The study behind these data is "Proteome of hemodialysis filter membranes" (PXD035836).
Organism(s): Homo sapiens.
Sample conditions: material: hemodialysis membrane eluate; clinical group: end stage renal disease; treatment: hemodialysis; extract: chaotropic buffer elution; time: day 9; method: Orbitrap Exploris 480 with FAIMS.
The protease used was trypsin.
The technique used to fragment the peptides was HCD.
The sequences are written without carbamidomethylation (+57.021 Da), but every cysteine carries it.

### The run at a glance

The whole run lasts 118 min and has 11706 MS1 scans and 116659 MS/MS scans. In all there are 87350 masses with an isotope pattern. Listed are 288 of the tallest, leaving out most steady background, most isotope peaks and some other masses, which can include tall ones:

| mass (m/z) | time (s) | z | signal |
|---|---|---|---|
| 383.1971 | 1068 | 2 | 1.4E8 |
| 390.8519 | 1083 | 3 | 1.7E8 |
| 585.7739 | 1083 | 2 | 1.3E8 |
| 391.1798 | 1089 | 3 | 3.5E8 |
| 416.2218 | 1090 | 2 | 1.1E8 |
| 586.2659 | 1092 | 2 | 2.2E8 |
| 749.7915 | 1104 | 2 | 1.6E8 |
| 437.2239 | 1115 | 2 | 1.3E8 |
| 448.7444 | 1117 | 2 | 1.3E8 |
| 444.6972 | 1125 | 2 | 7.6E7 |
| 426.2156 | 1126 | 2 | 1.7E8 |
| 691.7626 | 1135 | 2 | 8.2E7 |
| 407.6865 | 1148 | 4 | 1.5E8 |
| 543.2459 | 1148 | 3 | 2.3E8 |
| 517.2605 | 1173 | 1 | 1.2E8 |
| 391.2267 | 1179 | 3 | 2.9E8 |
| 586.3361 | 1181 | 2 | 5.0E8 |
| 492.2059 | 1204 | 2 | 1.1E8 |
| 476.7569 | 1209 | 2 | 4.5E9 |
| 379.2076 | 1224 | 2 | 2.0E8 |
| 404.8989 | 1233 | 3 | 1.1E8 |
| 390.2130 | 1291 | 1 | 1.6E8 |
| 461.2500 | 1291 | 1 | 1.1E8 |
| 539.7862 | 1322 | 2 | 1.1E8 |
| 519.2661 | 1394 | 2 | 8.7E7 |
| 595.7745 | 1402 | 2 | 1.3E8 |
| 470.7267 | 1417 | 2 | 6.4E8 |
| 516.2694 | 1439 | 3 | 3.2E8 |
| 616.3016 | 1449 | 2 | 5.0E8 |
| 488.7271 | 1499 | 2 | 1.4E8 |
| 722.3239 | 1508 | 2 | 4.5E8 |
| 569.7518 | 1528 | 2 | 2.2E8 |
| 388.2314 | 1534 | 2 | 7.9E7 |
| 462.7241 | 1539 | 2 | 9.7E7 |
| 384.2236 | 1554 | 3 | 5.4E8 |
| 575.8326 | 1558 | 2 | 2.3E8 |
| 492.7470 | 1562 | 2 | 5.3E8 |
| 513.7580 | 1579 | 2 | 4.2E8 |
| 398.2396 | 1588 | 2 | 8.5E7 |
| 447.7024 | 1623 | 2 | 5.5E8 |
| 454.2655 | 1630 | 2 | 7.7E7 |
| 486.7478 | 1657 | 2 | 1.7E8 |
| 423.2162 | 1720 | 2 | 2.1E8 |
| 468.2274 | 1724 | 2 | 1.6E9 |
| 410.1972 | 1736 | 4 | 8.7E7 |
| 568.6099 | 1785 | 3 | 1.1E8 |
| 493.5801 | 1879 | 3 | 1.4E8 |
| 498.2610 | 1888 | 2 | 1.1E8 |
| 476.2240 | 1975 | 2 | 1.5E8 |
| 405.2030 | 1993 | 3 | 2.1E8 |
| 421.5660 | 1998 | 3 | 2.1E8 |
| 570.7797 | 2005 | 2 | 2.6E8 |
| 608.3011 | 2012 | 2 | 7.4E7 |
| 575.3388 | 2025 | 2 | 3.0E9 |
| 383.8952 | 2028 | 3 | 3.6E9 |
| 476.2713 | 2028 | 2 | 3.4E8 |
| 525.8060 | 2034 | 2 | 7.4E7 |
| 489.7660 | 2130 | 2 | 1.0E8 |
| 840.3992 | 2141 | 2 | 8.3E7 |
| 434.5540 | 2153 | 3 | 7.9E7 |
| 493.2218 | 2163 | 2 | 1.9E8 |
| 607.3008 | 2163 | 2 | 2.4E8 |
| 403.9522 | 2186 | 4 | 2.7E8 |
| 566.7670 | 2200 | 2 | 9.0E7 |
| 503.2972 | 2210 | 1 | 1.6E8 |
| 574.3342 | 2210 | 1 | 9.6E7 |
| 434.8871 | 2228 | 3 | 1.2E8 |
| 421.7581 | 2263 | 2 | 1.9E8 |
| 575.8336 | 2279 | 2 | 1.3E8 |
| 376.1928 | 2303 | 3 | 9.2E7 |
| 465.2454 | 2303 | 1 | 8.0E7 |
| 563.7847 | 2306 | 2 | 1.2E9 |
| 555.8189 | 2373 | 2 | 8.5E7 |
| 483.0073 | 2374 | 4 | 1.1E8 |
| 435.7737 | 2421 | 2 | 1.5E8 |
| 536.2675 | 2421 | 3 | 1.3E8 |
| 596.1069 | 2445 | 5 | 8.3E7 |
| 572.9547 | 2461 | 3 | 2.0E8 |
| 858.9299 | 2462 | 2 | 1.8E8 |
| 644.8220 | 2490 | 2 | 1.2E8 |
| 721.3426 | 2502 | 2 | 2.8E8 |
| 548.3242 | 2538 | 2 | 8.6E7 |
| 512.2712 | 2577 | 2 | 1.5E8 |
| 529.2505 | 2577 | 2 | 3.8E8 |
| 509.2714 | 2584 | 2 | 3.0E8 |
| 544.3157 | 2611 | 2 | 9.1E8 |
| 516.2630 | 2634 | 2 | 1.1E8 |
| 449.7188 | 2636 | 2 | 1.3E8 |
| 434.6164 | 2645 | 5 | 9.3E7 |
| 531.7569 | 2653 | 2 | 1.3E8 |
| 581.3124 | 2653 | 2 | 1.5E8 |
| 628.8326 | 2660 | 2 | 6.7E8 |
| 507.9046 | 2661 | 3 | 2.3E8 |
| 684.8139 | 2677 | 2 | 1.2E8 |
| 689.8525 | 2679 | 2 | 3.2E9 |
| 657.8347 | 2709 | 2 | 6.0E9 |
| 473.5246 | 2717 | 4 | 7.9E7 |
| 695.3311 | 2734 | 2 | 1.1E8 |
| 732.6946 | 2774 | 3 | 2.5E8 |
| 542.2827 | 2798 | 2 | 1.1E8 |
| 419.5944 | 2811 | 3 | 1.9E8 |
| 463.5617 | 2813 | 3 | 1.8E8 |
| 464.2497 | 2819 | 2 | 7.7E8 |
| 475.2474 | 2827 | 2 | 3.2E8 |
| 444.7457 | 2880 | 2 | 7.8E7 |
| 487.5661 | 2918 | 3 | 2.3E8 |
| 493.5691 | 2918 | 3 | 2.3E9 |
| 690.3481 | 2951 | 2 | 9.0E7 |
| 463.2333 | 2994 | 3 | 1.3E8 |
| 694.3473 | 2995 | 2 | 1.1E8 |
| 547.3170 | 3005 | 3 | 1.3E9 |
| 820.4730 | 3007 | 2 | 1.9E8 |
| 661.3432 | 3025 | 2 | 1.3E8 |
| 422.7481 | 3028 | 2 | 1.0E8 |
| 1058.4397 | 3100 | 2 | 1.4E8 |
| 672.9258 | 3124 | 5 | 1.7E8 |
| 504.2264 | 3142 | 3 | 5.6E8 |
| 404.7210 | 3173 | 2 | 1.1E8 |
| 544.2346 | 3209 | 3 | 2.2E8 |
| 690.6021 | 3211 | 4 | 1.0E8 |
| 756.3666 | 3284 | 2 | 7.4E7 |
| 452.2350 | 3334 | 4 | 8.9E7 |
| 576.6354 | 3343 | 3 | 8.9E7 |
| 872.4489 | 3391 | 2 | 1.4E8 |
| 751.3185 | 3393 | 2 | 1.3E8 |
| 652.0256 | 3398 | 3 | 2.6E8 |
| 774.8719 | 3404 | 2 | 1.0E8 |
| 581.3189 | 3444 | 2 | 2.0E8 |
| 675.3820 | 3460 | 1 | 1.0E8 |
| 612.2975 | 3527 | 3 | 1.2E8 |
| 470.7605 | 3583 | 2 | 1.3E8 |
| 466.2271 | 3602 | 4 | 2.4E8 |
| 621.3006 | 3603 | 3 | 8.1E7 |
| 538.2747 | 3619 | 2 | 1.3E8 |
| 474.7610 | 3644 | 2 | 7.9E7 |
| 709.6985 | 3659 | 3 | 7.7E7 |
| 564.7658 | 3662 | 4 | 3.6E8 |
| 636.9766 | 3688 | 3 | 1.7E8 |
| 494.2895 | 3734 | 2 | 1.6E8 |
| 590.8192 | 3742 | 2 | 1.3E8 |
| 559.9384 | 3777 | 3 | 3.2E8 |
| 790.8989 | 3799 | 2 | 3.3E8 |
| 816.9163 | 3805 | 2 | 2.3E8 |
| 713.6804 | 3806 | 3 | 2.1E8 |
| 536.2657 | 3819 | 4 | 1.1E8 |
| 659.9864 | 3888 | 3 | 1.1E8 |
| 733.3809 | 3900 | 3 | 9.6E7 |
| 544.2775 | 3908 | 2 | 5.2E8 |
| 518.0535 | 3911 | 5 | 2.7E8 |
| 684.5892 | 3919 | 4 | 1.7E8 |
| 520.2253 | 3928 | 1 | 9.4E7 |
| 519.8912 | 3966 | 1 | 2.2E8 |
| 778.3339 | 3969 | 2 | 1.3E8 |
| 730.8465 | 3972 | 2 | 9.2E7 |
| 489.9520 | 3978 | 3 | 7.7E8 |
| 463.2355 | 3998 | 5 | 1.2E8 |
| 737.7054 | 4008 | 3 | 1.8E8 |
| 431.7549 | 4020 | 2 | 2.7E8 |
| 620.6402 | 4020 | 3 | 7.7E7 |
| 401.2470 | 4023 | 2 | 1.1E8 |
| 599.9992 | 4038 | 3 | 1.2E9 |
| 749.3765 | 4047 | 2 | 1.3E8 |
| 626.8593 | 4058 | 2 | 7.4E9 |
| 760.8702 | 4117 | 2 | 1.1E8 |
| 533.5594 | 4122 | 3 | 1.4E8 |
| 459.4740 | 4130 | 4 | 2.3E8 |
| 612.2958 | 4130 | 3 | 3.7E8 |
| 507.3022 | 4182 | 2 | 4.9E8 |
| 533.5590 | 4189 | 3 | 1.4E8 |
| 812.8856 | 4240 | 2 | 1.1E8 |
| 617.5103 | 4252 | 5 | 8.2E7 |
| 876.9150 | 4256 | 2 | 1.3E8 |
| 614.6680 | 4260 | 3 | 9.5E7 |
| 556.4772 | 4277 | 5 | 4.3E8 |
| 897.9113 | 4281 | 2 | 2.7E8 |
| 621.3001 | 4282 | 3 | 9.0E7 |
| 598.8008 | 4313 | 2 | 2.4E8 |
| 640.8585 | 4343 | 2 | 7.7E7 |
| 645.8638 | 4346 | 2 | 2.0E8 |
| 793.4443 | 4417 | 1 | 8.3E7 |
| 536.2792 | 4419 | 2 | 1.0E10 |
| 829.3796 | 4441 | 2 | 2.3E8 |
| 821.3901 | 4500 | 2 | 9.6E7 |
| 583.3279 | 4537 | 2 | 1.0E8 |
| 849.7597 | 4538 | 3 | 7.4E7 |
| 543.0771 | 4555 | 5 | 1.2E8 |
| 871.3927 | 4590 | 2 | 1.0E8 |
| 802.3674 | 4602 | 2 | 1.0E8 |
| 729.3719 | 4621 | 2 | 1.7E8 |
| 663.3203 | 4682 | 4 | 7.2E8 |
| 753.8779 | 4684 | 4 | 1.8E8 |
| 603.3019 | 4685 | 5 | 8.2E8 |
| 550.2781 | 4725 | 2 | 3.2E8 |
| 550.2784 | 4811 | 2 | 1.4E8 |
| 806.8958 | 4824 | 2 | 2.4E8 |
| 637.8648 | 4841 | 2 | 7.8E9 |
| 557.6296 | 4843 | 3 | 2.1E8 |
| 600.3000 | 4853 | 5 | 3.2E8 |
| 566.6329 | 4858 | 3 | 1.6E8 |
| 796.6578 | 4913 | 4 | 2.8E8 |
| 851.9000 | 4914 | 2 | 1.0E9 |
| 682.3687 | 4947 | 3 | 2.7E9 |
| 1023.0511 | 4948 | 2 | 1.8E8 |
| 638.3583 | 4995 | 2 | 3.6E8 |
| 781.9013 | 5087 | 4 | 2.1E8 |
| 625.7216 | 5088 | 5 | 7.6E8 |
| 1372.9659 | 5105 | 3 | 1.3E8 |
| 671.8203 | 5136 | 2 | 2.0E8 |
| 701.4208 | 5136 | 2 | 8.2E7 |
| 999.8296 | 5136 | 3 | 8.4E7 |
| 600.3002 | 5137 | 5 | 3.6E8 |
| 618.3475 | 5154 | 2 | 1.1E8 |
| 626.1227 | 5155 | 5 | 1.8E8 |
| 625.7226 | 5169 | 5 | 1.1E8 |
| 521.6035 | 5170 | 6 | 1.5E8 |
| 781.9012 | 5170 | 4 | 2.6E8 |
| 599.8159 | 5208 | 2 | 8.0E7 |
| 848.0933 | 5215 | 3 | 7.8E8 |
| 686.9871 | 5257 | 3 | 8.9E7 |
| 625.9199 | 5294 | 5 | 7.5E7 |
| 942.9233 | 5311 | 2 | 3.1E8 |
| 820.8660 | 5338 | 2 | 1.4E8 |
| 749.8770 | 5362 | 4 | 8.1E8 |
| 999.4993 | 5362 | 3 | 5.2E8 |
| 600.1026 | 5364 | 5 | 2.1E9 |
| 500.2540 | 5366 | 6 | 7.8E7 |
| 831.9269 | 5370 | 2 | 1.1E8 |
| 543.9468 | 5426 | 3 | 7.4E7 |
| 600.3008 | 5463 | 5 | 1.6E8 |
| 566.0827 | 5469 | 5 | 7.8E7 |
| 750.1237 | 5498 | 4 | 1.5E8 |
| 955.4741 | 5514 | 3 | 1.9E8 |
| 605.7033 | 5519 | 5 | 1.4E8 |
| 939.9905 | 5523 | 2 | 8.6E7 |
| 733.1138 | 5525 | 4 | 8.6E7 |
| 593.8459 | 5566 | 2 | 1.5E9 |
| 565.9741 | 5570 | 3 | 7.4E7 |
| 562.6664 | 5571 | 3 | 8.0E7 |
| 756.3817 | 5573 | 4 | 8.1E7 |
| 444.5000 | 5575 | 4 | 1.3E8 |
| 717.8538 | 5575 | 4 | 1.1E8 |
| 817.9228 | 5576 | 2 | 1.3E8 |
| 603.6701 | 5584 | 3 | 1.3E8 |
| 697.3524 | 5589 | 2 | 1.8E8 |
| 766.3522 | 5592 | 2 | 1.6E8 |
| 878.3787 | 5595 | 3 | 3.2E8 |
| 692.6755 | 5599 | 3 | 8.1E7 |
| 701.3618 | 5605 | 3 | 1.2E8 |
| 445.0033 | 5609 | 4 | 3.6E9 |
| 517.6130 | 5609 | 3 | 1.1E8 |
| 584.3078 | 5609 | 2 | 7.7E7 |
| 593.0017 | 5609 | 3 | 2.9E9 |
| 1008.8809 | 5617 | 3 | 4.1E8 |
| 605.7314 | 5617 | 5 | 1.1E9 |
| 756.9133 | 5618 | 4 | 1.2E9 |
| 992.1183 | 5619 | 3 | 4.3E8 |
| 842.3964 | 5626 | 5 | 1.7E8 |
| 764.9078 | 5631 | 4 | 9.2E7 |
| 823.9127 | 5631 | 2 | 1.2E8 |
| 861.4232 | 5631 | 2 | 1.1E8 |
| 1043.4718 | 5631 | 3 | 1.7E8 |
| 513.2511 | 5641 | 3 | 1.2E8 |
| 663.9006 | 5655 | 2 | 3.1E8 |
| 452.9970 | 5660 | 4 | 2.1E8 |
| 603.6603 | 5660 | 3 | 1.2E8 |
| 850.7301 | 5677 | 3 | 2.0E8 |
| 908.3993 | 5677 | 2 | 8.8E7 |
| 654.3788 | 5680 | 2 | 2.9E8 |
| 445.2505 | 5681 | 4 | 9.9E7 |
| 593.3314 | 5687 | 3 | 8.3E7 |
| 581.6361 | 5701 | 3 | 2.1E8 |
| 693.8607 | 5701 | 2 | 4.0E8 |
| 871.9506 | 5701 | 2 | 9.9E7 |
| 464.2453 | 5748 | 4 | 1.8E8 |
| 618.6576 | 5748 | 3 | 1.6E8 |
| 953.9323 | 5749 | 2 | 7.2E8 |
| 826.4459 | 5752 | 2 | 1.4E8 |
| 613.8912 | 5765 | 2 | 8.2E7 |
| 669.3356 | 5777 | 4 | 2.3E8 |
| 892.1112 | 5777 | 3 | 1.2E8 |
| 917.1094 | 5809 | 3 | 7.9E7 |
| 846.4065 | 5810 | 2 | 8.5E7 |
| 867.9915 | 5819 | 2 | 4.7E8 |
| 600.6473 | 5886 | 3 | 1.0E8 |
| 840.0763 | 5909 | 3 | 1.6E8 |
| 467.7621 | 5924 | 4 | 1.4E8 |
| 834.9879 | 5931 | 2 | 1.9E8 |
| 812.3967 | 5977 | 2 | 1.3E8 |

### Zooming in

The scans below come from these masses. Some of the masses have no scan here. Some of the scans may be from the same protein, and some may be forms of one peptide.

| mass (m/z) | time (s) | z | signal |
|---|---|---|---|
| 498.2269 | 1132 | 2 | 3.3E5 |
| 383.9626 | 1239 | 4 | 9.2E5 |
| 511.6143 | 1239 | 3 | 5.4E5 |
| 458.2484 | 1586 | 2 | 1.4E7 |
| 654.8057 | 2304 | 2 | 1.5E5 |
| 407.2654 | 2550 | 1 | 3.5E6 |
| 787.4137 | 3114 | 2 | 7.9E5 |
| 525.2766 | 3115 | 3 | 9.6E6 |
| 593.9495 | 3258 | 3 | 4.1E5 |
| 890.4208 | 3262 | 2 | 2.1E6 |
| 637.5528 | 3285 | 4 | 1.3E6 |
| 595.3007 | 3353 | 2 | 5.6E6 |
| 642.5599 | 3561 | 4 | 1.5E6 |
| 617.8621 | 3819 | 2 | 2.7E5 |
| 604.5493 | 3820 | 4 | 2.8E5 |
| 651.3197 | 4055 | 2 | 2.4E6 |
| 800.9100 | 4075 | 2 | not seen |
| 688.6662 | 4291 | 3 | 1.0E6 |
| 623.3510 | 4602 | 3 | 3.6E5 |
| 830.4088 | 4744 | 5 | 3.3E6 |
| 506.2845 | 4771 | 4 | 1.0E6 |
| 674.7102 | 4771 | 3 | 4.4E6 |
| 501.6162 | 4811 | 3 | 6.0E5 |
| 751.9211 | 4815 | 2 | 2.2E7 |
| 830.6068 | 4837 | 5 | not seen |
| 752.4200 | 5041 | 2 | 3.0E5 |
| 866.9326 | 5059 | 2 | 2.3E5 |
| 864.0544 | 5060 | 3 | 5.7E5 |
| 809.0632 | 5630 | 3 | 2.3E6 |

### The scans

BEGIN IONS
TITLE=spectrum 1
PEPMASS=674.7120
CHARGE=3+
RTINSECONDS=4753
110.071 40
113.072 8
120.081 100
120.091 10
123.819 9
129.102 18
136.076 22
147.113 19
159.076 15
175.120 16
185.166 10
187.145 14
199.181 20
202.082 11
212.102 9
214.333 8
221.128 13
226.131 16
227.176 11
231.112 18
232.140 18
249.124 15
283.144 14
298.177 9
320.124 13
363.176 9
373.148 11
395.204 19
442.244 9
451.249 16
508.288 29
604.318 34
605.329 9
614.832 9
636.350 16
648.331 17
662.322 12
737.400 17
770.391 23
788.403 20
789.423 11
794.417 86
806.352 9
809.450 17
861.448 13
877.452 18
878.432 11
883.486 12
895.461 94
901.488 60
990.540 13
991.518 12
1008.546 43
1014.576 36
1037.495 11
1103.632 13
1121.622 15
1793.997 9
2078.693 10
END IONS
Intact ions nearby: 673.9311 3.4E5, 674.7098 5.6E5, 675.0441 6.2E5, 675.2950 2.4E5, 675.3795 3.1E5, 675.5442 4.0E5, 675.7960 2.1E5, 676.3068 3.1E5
Possible sequences:
#1 GPHALGAPSLLLTGTQLYGR: 99%
From: Integrin alpha-IIb (ITGA2B, P08514)
Matched peaks: imm. H (110.071), imm. Y (136.076), internal TG (159.076), y1 (175.120), internal LL-CO (199.181), internal LL (227.176), y2 (232.140), internal PSL (298.177), b4 (363.176), y3 (395.204), b10-H2O++ (442.244), b10++ (451.249), y4 (508.288), b7 (604.318), y5 (636.350), y6 (737.400), b9-H2O (770.391), b9 (788.403), y7 (794.417), y8-H2O (877.452), y8-NH3 (878.432), b10-H2O (883.486), y8 (895.461), b10 (901.488), y9-H2O (990.540), y9-NH3 (991.518), y9 (1008.546), b11 (1014.576), y10-H2O (1103.632), y10 (1121.622)

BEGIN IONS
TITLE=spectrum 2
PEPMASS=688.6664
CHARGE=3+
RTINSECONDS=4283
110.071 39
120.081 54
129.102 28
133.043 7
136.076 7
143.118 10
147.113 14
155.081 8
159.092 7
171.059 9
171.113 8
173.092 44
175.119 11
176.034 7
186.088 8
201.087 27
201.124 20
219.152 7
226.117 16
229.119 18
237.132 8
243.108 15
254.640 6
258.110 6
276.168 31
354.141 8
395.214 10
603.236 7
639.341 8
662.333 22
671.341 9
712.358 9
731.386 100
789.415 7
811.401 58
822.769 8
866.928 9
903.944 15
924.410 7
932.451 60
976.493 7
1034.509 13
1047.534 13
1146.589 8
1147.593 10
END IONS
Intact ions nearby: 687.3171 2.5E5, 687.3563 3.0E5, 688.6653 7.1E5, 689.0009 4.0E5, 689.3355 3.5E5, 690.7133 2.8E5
Possible sequences:
#1 AEGGQCPSLLFDLRDETR: 90%
From: Integrin alpha-IIb (ITGA2B, P08514)
Matched peaks: imm. F (120.081), imm. C(cam) (133.043), a2 (173.092), y1 (175.119), internal GQ (186.088), b2 (201.087), internal SL (201.124), internal DL (229.119), internal GGQ (243.108), b3 (258.110), y2 (276.168), y6++ (395.214), y10++ (639.341), y12++ (731.386), y6 (789.415), y13++ (811.401), y14-NH3++ (866.928), y15++ (903.944), y16++ (932.451), y9-H2O (1146.589), y9-H2O isotope (1147.593)

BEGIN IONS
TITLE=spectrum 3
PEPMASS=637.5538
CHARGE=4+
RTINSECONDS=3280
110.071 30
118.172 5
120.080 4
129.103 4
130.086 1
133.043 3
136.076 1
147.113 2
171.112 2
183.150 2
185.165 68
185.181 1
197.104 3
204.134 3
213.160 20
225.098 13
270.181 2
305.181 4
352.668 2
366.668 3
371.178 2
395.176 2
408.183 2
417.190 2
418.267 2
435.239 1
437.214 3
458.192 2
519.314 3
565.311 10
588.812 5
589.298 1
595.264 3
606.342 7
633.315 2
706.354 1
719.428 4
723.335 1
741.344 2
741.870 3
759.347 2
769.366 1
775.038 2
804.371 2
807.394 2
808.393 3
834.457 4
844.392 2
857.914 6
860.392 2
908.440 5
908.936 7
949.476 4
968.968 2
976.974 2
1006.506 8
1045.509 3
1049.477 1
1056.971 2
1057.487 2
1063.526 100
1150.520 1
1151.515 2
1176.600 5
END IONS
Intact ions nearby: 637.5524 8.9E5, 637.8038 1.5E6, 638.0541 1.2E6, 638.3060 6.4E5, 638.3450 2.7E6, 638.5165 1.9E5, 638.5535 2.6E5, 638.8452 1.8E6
Possible sequences:
#1 HSPICHTTMAFLRDEADFRDK: 99%
From: Integrin alpha-IIb (ITGA2B, P08514)
Matched peaks: imm. H (110.071), imm. F (120.080), y1-H2O (129.103), y1-NH3 (130.086), imm. C(cam) (133.043), y1 (147.113), a2 (197.104), b2 (225.098), b6++ (366.668), internal PIC (371.178), b7-H2O++ (408.183), b7++ (417.190), b4 (435.239), y4 (565.311), b5 (595.264), y11++ (706.354), y12++ (741.870), y19+++ (775.038), y13++ (807.394), y14++ (857.914), y15++ (908.440), y15++ isotope (908.936), y16++ (976.974)

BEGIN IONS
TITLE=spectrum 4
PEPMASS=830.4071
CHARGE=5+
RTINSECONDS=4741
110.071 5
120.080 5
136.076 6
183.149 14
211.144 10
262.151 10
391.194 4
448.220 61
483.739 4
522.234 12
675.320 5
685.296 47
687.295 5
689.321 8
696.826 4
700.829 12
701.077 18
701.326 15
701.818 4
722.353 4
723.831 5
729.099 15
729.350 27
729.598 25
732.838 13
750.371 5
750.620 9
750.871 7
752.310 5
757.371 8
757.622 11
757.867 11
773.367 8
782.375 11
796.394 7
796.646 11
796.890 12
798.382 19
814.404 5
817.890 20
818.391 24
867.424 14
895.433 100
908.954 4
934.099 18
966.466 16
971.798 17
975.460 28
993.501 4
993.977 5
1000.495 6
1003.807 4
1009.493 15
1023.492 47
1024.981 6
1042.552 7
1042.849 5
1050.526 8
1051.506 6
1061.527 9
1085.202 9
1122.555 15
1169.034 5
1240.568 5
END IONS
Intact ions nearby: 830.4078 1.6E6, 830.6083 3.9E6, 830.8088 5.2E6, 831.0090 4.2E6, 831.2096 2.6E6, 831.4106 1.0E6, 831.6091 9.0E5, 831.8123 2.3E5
Possible sequences:
#1 LRGEQMASYFGHSVAVTDVNGDGRHDLLVGAPLYMESR: 99%
From: Integrin alpha-IIb (ITGA2B, P08514)
Matched peaks: imm. H (110.071), imm. F (120.080), imm. Y (136.076), internal PL-CO (183.149), internal PL (211.144), y2 (262.151), y3 (391.194), y7++ (448.220), y8++ (483.739), y4 (522.234), y5 (685.296), b12++ (689.321), b13-H2O++ (723.831), b13++ (732.838), b14-H2O++ (773.367), b14++ (782.375), y6 (798.382), b15++ (817.890), b15++ isotope (818.391), b16++ (867.424), y7 (895.433), b17-H2O++ (908.954), b26+++ (934.099), y8 (966.466), b27+++ (971.798), b18++ (975.460), y18++ (993.501), b28+++ (1009.493), y9 (1023.492), y19++ (1050.526), b30+++ (1061.527), b31+++ (1085.202), y10 (1122.555), b11 (1240.568)

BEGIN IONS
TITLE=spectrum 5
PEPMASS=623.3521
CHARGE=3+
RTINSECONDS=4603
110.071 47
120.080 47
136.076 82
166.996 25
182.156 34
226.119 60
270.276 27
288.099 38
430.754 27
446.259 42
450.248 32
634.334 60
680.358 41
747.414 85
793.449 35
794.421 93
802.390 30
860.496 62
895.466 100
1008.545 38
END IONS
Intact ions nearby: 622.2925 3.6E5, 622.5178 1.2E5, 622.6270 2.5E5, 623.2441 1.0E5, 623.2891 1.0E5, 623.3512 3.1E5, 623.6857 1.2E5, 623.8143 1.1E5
Compared with scan 1, the neutral mass is about 154.08 Da lighter. The peaks in common include that scan's y7, y8 and y9. Moved by the same mass: that scan's b7 to 450.248 (b5 here), b9 to 634.334 (b7 here), b10 to 747.414 (b8 here), b11 to 860.496 (b9 here).
Possible sequences:
#1 HALGAPSLLLTGTQLYGR: 90%
From: Integrin alpha-IIb (ITGA2B, P08514)
Matched peaks: imm. H (110.071), imm. Y (136.076), internal GAP (226.119), b9++ (430.754), b5 (450.248), b7 (634.334), b8 (747.414), y7 (794.421), b9 (860.496), y8 (895.466), y9 (1008.545)

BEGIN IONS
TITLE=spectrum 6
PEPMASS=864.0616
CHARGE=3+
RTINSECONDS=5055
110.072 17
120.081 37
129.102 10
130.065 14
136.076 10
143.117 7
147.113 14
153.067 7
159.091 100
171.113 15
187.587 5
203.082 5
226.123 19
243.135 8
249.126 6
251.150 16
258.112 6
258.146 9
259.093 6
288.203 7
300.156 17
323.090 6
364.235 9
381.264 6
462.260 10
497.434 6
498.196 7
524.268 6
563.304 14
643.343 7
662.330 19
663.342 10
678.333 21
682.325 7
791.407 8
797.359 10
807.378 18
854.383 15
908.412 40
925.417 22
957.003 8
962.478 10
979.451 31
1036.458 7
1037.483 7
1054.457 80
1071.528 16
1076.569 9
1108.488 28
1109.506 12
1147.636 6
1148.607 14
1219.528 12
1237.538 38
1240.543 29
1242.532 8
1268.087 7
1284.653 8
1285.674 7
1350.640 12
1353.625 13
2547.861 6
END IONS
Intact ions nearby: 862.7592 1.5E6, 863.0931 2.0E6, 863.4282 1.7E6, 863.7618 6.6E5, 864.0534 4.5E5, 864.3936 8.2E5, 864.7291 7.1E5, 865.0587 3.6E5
Possible sequences:
#1 LHICASDGAEWLEEATEDTSVEK: 99%
From: Ubiquitin-associated domain-containing protein 1 (UBAC1, Q9BSL1)
Matched peaks: imm. H (110.072), y1-H2O (129.102), y1 (147.113), imm. W (159.091), internal LE (243.135), b2 (251.150), y2-H2O (258.146), internal EE (259.093), b3 (364.235), y4 (462.260), b4 (524.268), y5 (563.304), y6 (678.333), b6 (682.325), b7 (797.359), y7 (807.378), b8 (854.383), y8 (908.412), b9 (925.417), y9 (979.451), b10-H2O (1036.458), b10 (1054.457), y10 (1108.488), y11-H2O (1219.528), y11 (1237.538), b11 (1240.543), y12 (1350.640), b12 (1353.625)

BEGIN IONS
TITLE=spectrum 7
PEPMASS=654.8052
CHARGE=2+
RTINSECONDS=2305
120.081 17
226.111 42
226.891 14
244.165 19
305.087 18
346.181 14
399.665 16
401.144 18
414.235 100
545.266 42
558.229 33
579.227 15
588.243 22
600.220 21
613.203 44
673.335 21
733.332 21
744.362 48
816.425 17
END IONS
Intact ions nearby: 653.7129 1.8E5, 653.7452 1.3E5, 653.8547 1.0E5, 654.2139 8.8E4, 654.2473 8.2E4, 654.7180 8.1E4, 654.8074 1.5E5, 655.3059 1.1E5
Possible sequences:
#1 GSCFLAQPESGR: 90%
From: Integrin alpha-IIb (ITGA2B, P08514)
Matched peaks: imm. F (120.081), b3 (305.087), y5 (545.266), y6 (673.335), y7 (744.362)

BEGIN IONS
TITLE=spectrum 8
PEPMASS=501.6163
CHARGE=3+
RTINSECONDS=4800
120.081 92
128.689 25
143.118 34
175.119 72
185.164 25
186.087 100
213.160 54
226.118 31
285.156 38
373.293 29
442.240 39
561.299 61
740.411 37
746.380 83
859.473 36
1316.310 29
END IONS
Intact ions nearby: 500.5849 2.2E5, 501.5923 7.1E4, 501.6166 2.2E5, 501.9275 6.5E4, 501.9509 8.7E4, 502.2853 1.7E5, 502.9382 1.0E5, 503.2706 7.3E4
Possible sequences:
#1 GQVLVFLGQSEGLR: 90%
From: Integrin alpha-IIb (ITGA2B, P08514)
Matched peaks: imm. F (120.081), y1 (175.119), internal VL-CO (185.164), b2 (186.087), internal VL (213.160), b3 (285.156), y5 (561.299), y7 (746.380)

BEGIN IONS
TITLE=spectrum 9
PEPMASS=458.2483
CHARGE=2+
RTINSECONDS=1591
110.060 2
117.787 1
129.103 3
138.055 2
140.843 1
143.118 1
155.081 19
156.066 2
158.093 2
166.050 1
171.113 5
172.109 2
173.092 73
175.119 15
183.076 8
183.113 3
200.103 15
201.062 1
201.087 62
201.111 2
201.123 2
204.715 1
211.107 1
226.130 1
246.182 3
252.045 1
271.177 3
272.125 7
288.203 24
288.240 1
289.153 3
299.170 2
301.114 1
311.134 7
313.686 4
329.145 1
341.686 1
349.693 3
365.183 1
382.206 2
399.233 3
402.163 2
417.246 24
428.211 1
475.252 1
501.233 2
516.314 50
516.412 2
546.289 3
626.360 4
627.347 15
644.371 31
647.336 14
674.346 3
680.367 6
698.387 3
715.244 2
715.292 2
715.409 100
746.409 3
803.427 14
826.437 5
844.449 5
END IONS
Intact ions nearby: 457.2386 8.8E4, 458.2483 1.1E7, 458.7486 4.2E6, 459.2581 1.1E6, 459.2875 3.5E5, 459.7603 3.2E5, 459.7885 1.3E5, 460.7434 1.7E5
Possible sequences:
#1 AEAQVELR: 99%
From: Integrin alpha-IIb (ITGA2B, P08514)
Matched peaks: y1-NH3 (158.093), internal AQ-CO (172.109), a2 (173.092), y1 (175.119), b2-H2O (183.076), internal AQ (200.103), b2 (201.087), y2-NH3 (271.177), b3 (272.125), y2 (288.203), internal AQV (299.170), internal EAQ-H2O (311.134), y5-H2O++ (313.686), internal EAQ (329.145), y6-NH3++ (349.693), y3-H2O (399.233), y3 (417.246), internal EAQV (428.211), y4 (516.314), y5-H2O (626.360), y5-NH3 (627.347), y5 (644.371), y6-NH3 (698.387), y6 (715.409), y7-H2O (826.437), y7 (844.449)

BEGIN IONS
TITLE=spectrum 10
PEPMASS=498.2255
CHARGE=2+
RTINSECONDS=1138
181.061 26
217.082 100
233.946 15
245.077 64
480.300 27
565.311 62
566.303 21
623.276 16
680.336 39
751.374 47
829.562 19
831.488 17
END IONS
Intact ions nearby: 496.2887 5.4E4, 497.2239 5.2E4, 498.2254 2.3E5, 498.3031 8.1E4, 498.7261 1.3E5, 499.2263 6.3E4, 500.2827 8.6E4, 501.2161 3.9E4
Possible sequences:
#1 DEADFRDK: 90%
From: Integrin alpha-IIb (ITGA2B, P08514)
Matched peaks: a2 (217.082), b2 (245.077), y4 (565.311), y5 (680.336), y6 (751.374)

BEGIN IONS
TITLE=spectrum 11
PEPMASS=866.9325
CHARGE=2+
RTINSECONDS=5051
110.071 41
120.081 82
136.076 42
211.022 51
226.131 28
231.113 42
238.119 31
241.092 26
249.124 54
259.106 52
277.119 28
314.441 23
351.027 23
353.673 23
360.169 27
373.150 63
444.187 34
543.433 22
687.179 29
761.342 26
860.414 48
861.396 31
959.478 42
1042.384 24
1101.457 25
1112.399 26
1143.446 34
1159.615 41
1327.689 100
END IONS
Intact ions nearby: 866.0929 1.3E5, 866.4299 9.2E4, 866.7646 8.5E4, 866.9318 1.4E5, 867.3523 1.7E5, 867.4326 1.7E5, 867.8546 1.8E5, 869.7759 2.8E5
Possible sequences:
#1 GNSFPASLVVAAEEGER: 90%
From: Integrin alpha-IIb (ITGA2B, P08514)
Matched peaks: imm. F (120.081), a3 (231.113), b3-H2O (241.092), b3 (259.106), y7 (761.342), y8 (860.414), y9 (959.478), y11 (1159.615), y13 (1327.689)

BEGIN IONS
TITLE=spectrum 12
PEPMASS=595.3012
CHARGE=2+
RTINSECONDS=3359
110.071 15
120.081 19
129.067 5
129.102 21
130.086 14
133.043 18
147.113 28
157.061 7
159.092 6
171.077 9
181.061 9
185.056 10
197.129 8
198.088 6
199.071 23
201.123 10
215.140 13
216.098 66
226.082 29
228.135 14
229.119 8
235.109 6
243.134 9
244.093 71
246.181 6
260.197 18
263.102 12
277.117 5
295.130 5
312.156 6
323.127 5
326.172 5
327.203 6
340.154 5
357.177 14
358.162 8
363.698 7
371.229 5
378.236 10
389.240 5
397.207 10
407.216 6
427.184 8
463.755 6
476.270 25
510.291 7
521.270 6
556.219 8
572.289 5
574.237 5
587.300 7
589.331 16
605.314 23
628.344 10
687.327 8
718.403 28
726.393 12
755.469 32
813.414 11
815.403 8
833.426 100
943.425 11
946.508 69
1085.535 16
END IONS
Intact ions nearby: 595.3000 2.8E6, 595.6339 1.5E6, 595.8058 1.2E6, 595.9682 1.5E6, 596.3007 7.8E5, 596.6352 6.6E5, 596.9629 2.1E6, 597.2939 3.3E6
Possible sequences:
#1 NEIDLESELK: 99%
From: Isoform 3 of Mannan-binding lectin serine protease 1 (MASP1, P48740-3)
Matched peaks: y1-H2O (129.102), y1-NH3 (130.086), y1 (147.113), internal ID-CO (201.123), internal EI-CO (215.140), a2 (216.098), b2-H2O (226.082), internal ID (229.119), internal EI (243.134), b2 (244.093), y2 (260.197), b3-NH3 (340.154), b3 (357.177), internal EID (358.162), y3-H2O (371.229), y3 (389.240), y4 (476.270), y5-H2O (587.300), y5 (605.314), y6 (718.403), y7 (833.426), y8 (946.508)

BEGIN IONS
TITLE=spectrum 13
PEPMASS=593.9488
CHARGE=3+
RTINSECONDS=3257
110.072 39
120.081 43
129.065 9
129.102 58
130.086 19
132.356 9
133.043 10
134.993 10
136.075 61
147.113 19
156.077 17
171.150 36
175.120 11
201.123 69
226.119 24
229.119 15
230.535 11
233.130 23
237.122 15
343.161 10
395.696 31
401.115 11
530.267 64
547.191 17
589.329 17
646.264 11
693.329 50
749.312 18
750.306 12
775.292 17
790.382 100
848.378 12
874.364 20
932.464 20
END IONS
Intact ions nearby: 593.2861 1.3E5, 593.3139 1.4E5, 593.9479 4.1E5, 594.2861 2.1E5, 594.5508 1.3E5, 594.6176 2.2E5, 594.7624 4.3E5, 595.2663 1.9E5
Possible sequences:
#1 DGYNDIAVAAPYGGPSGR: 90%
From: Integrin alpha-IIb (ITGA2B, P08514)
Matched peaks: imm. Y (136.075), y1 (175.120), internal DI-CO (201.123), internal DI (229.119), internal NDI (343.161), y8++ (395.696), y6 (530.267), y7 (693.329), b7 (749.312), y8 (790.382), b8 (848.378), y10 (932.464)

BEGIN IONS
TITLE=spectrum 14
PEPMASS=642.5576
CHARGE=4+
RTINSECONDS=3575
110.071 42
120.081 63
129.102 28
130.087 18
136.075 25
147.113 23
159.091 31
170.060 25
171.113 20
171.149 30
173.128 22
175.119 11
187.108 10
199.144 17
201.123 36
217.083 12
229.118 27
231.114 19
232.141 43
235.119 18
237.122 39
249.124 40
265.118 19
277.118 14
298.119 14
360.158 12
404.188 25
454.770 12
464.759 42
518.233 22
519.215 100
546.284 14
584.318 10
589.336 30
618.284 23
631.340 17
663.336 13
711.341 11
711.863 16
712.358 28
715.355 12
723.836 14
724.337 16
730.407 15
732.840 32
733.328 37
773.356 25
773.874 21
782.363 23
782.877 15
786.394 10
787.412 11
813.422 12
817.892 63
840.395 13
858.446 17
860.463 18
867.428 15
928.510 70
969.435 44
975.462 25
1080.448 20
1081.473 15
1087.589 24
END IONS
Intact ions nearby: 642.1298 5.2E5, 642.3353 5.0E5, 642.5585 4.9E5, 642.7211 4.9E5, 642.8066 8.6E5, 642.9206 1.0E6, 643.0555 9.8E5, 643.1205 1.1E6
Against scan 4, this peptide measures about 1580.80 Da lighter. The peaks in common include scan 4's b13++, b15++, b16++ and b18++.
Possible sequences:
#1 LRGEQMASYFGHSVAVTDVN[Deamidated]GDGR: 95%
From: Integrin alpha-IIb (ITGA2B, P08514)
Matched peaks: imm. H (110.071), imm. F (120.081), imm. Y (136.075), y1 (175.119), y2 (232.141), y4 (404.188), y5 (519.215), b5 (584.318), y6 (618.284), b6 (715.355), b13-H2O++ (723.836), b13-H2O++ isotope (724.337), b13++ (732.840), b7 (786.394), b15++ (817.892), b16++ (867.428), b18++ (975.462)

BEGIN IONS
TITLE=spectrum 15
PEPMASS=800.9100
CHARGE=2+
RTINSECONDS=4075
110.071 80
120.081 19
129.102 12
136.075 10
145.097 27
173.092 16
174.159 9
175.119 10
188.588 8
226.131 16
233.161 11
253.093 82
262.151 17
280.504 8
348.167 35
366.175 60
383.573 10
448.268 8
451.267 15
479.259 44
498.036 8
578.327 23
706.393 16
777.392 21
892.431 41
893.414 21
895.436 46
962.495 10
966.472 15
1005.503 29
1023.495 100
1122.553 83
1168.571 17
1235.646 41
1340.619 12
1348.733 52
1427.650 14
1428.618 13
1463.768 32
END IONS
Compared with scan 4, this peptide measures about 2547.19 Da lighter. Recurring here: scan 4's y2, y7, y8, y9 and y10.
Possible sequences:
#1 HDLLVGAPLYMESR: 99%
From: Integrin alpha-IIb (ITGA2B, P08514)
Matched peaks: imm. H (110.071), imm. Y (136.075), y1 (175.119), b2 (253.093), y2 (262.151), b3-H2O (348.167), b3 (366.175), a4 (451.267), b4 (479.259), b5 (578.327), b7 (706.393), y7 (895.436), y8 (966.472), y9 (1023.495), y10 (1122.553), y11 (1235.646), y12 (1348.733), y13 (1463.768)

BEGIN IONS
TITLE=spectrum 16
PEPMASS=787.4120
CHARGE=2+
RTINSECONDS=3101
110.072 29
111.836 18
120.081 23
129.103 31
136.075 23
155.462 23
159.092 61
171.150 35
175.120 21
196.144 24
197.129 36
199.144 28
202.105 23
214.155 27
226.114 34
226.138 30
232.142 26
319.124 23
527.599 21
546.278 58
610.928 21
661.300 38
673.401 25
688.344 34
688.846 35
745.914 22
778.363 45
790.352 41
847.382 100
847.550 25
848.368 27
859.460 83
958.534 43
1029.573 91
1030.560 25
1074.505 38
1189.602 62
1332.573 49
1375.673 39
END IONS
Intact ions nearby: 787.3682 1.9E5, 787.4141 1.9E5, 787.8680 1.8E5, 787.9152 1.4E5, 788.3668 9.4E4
Possible sequences:
#1 VVWCAVGEQELRK: 99%
From: Lactotransferrin (LTF, P02788)
Matched peaks: y1-H2O (129.103), imm. W (159.092), a2 (171.150), b2 (199.144), y5 (673.401), y11++ (688.344), y11++ isotope (688.846), y7 (859.460), y8 (958.534), y9 (1029.573), y10 (1189.602), y11 (1375.673)

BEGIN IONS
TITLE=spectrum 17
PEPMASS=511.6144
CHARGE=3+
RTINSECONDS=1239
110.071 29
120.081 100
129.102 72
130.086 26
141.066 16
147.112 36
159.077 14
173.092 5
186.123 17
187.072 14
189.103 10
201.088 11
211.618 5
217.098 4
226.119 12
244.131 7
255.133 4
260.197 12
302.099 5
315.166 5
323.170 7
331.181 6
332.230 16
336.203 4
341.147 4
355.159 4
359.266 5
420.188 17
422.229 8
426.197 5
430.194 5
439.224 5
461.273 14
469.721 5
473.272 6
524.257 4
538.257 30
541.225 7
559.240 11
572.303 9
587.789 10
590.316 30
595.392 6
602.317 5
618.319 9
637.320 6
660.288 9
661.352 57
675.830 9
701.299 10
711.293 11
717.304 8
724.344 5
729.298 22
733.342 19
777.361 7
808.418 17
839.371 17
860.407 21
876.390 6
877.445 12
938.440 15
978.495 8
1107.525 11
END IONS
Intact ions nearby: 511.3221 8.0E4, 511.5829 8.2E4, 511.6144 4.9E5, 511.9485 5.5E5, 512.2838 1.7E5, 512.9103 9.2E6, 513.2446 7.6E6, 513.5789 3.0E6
Possible sequences:
#1 RQHSSQDVHVVLK: 99%
From: NSFL1 cofactor p47 (NSFL1C, Q9UNZ2)
Matched peaks: imm. H (110.071), y1-H2O (129.102), y1-NH3 (130.086), y1 (147.112), b3++ (211.618), b4++ (255.133), y2 (260.197), internal VHV (336.203), y3 (359.266), b7++ (420.188), b3 (422.229), internal SQDV (430.194), b8++ (469.721), b9++ (538.257), b10++ (587.789), y5 (595.392), b11++ (637.320), b6 (724.344), b7 (839.371), b8 (938.440)

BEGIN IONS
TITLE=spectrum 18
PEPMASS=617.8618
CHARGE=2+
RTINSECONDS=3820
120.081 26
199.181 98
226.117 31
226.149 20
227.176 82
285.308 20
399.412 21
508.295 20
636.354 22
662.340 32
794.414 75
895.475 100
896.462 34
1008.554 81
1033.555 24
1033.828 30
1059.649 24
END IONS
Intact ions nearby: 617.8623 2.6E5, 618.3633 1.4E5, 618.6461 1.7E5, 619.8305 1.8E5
Relative to scan 5, this peptide measures about 633.33 Da lighter. Recurring here: scan 5's y7, y8 and y9. Shifted by that mass: scan 5's b9 to 227.176 (b2 here).
Possible sequences:
#1 LLLTGTQLYGR: 99%
From: Integrin alpha-IIb (ITGA2B, P08514)
Matched peaks: a2 (199.181), b2 (227.176), y4 (508.295), y5 (636.354), y7 (794.414), y8 (895.475), y9 (1008.554)

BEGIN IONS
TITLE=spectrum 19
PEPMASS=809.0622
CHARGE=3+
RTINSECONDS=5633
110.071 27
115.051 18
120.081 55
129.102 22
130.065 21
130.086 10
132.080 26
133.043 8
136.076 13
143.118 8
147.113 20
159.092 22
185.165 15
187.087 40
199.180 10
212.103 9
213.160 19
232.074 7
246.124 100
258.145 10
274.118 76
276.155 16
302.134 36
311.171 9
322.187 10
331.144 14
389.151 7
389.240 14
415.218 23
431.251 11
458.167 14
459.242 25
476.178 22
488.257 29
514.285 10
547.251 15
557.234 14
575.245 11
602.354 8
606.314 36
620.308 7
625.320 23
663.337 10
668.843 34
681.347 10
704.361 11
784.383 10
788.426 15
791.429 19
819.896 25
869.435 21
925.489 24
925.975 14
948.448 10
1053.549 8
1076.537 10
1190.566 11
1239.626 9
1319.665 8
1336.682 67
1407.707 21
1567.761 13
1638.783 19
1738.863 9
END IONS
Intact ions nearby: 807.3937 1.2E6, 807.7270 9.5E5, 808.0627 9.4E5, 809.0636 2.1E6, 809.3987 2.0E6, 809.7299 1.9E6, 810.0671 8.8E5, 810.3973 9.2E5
Possible sequences:
#1 SWSDVIVACAPWQHWNVLEK: 99%
From: Integrin alpha-IIb (ITGA2B, P08514)
Matched peaks: imm. H (110.071), y1-H2O (129.102), y1-NH3 (130.086), imm. C(cam) (133.043), y1 (147.113), imm. W (159.092), internal VI-CO (185.165), internal VI (213.160), internal AC (232.074), a2 (246.124), y2-H2O (258.145), b2 (274.118), y2 (276.155), internal SDV (302.134), internal VAC (331.144), y3 (389.240), internal SDVI (415.218), b4-H2O (458.167), b4 (476.178), a5 (547.251), b5-H2O (557.234), b5 (575.245), y5 (602.354), y10++ (668.843), y11++ (704.361), y12++ (784.383), y6 (788.426), y13++ (819.896), y14++ (869.435), y7 (925.489), y15++ (925.975), y8 (1053.549), y18++ (1076.537), y9 (1239.626), y10-NH3 (1319.665), y10 (1336.682), y11 (1407.707), y12 (1567.761), y13 (1638.783)

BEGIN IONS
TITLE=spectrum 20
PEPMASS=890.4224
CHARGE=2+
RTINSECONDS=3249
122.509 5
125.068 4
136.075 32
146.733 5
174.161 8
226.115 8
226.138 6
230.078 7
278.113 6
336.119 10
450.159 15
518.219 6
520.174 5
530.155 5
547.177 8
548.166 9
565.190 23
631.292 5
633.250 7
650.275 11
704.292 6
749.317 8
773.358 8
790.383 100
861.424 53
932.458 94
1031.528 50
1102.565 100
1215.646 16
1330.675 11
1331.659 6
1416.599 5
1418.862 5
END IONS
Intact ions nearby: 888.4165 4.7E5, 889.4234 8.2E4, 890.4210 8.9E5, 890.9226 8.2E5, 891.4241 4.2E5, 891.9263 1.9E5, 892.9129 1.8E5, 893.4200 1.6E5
The same neutral mass as scan 13, in a different charge state and at about the same time. The peaks in common include scan 13's b7, y8 and y10.
Possible sequences:
#1 DGYNDIAVAAPYGGPSGR: 90%
From: Integrin alpha-IIb (ITGA2B, P08514)
Matched peaks: imm. Y (136.075), internal ND (230.078), internal YN (278.113), b3 (336.119), b4 (450.159), b5-H2O (547.177), b5-NH3 (548.166), b5 (565.190), b7 (749.317), y8-NH3 (773.358), y8 (790.383), y9 (861.424), y10 (932.458), y11 (1031.528), y12 (1102.565), y13 (1215.646), y14 (1330.675)

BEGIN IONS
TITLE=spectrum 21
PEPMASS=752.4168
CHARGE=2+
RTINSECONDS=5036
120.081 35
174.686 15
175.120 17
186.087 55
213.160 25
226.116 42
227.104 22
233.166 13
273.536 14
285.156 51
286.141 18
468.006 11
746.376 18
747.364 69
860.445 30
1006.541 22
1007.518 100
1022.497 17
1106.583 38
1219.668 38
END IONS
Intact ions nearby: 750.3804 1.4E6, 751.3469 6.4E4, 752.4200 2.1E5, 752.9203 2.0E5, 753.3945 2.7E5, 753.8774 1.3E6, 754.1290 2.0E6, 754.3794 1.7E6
Compared with scan 8, this peptide measures about 0.99 Da heavier. The peaks in common include scan 8's b2, b3 and y1. Moved by the same mass: scan 8's y7 to 747.364.
Possible sequences:
#1 GQVLVFLGQ[Deamidated]SEGLR: 90%
From: Integrin alpha-IIb (ITGA2B, P08514)
Matched peaks: imm. F (120.081), y1 (175.120), b2 (186.087), internal VL (213.160), b3 (285.156), y7 (747.364), y8 (860.445), y9 (1007.518), y10 (1106.583), y11 (1219.668)

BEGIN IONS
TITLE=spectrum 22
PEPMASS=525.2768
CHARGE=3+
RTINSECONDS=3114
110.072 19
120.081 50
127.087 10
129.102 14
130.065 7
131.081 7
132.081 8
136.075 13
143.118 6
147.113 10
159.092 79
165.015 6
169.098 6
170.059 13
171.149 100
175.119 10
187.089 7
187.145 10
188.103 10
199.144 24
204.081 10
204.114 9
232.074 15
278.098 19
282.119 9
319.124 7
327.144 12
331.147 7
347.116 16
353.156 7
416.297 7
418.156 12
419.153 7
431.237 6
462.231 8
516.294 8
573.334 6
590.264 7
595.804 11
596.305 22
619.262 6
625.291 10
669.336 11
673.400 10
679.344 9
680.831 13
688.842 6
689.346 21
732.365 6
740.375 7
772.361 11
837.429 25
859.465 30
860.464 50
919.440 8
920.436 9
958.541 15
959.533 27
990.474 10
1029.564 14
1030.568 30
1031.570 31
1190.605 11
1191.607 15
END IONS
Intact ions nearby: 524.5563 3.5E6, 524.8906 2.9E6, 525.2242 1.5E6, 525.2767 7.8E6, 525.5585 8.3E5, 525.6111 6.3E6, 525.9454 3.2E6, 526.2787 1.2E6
Same neutral mass as scan 16, in a different charge state and at about the same time. The peaks in common include scan 16's b2, y5, y7, y8 and y9.
Possible sequences:
#1 VVWCAVGEQELRK: 99%
From: Lactotransferrin (LTF, P02788)
Matched peaks: y1-H2O (129.102), y1 (147.113), imm. W (159.092), a2 (171.149), b2 (199.144), internal CAV (331.147), y3 (416.297), internal WCA (418.156), y5 (673.400), y11-H2O++ (679.344), y7 (859.465), y8 (958.541), y9 (1029.564)

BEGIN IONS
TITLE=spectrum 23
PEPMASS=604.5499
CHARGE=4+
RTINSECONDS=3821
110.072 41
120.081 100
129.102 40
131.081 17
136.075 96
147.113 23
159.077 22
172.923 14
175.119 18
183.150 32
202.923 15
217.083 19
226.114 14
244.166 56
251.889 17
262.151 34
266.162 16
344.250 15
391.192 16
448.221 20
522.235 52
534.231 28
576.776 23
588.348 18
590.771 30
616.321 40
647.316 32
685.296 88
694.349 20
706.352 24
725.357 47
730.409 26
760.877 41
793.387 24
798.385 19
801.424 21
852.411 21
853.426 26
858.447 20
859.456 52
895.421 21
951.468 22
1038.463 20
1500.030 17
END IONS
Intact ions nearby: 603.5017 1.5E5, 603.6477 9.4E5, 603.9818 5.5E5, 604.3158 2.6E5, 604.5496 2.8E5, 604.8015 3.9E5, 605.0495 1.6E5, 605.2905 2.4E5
Compared with scan 4, the neutral mass is about 1732.83 Da lighter. Recurring here: that scan's y2, y3, y4, y5, y6 and y7++.
Possible sequences:
#1 TDVNGDGRHDLLVGAPLYMESR: 99%
From: Integrin alpha-IIb (ITGA2B, P08514)
Matched peaks: imm. H (110.072), imm. Y (136.075), y1 (175.119), b2 (217.083), y2 (262.151), y3 (391.192), y7++ (448.221), y4 (522.235), b10++ (534.231), b11++ (590.771), b12++ (647.316), y5 (685.296), b14++ (725.357), b15++ (760.877), y6 (798.385)

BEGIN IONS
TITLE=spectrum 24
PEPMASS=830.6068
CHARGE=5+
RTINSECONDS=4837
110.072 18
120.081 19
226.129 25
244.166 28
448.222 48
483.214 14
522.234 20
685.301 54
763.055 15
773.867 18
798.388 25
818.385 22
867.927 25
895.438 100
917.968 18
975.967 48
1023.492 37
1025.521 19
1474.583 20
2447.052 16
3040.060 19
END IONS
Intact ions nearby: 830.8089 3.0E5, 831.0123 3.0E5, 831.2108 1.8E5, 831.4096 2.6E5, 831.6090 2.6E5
Possible sequences:
#1 LRGEQ[Deamidated]MASYFGHSVAVTDVNGDGRHDLLVGAPLYMESR: 35%
#2 LRGEQMASYFGHSVAVTDVNGDGRHDLLVGAPLYMESR selected as M+1: 5%
#3 LRGEQMASYFGHSVAVTDVN[Deamidated]GDGRHDLLVGAPLYMESR: 5%
From: Integrin alpha-IIb (ITGA2B, P08514), if the peptide is right
Matched peaks, assuming the first: imm. H (110.072), imm. F (120.081), y7++ (448.222), y4 (522.234), y5 (685.301), b14-H2O++ (773.867), y6 (798.388), b15++ (818.385), b16++ (867.927), y7 (895.438), b18++ (975.967), y9 (1023.492)

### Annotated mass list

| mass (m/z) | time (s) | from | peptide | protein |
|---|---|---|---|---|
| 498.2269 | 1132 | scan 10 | DEADFRDK | ITGA2B |
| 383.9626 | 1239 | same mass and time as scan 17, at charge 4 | RQHSSQDVHVVLK | NSFL1C |
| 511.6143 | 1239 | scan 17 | RQHSSQDVHVVLK | NSFL1C |
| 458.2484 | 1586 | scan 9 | AEAQVELR | ITGA2B |
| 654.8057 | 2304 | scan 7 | GSCFLAQPESGR | ITGA2B |
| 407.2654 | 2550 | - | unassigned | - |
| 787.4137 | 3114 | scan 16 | VVWCAVGEQELRK | LTF |
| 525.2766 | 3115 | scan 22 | VVWCAVGEQELRK | LTF |
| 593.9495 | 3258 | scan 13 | DGYNDIAVAAPYGGPSGR | ITGA2B |
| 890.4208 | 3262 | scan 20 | DGYNDIAVAAPYGGPSGR | ITGA2B |
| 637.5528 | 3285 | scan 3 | HSPICHTTMAFLRDEADFRDK | ITGA2B |
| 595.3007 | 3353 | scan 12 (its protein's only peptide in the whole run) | NEIDLESELK | MASP1 (rests on one peptide) |
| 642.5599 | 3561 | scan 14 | LRGEQMASYFGHSVAVTDVN[Deamidated]GDGR | ITGA2B |
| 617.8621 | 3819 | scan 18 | LLLTGTQLYGR | ITGA2B |
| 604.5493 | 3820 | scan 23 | TDVNGDGRHDLLVGAPLYMESR | ITGA2B |
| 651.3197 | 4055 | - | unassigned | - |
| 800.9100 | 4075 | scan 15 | HDLLVGAPLYMESR | ITGA2B |
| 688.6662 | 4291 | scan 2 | AEGGQCPSLLFDLRDETR | ITGA2B |
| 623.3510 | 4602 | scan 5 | HALGAPSLLLTGTQLYGR | ITGA2B |
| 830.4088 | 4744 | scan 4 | LRGEQMASYFGHSVAVTDVNGDGRHDLLVGAPLYMESR | ITGA2B |
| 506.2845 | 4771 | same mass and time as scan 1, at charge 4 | GPHALGAPSLLLTGTQLYGR | ITGA2B |
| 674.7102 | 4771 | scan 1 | GPHALGAPSLLLTGTQLYGR | ITGA2B |
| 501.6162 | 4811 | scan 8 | GQVLVFLGQSEGLR | ITGA2B |
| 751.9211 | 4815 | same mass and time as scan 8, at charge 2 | GQVLVFLGQSEGLR | ITGA2B |
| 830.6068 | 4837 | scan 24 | LRGEQ[Deamidated]MASYFGHSVAVTDVNGDGRHDLLVGAPLYMESR (only a guess) | ITGA2B, if the peptide is right |
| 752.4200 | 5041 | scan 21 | GQVLVFLGQ[Deamidated]SEGLR | ITGA2B |
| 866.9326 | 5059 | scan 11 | GNSFPASLVVAAEEGER | ITGA2B |
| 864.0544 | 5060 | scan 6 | LHICASDGAEWLEEATEDTSVEK | UBAC1 |
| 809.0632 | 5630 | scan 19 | SWSDVIVACAPWQHWNVLEK | ITGA2B |

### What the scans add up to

- Scans 1, 2, 3, 4, 5, 7, 8, 9, 10, 11, 13, 14, 15, 18, 19, 20, 21 and 23: 16 peptides of Integrin alpha-IIb (ITGA2B, P08514). These scans cover residues 91-108, 130-149, 159-170, 311-348, 367-386, 400-431, 572-592 and 775-799 of its 1039 residues. Scan 24 may belong here too.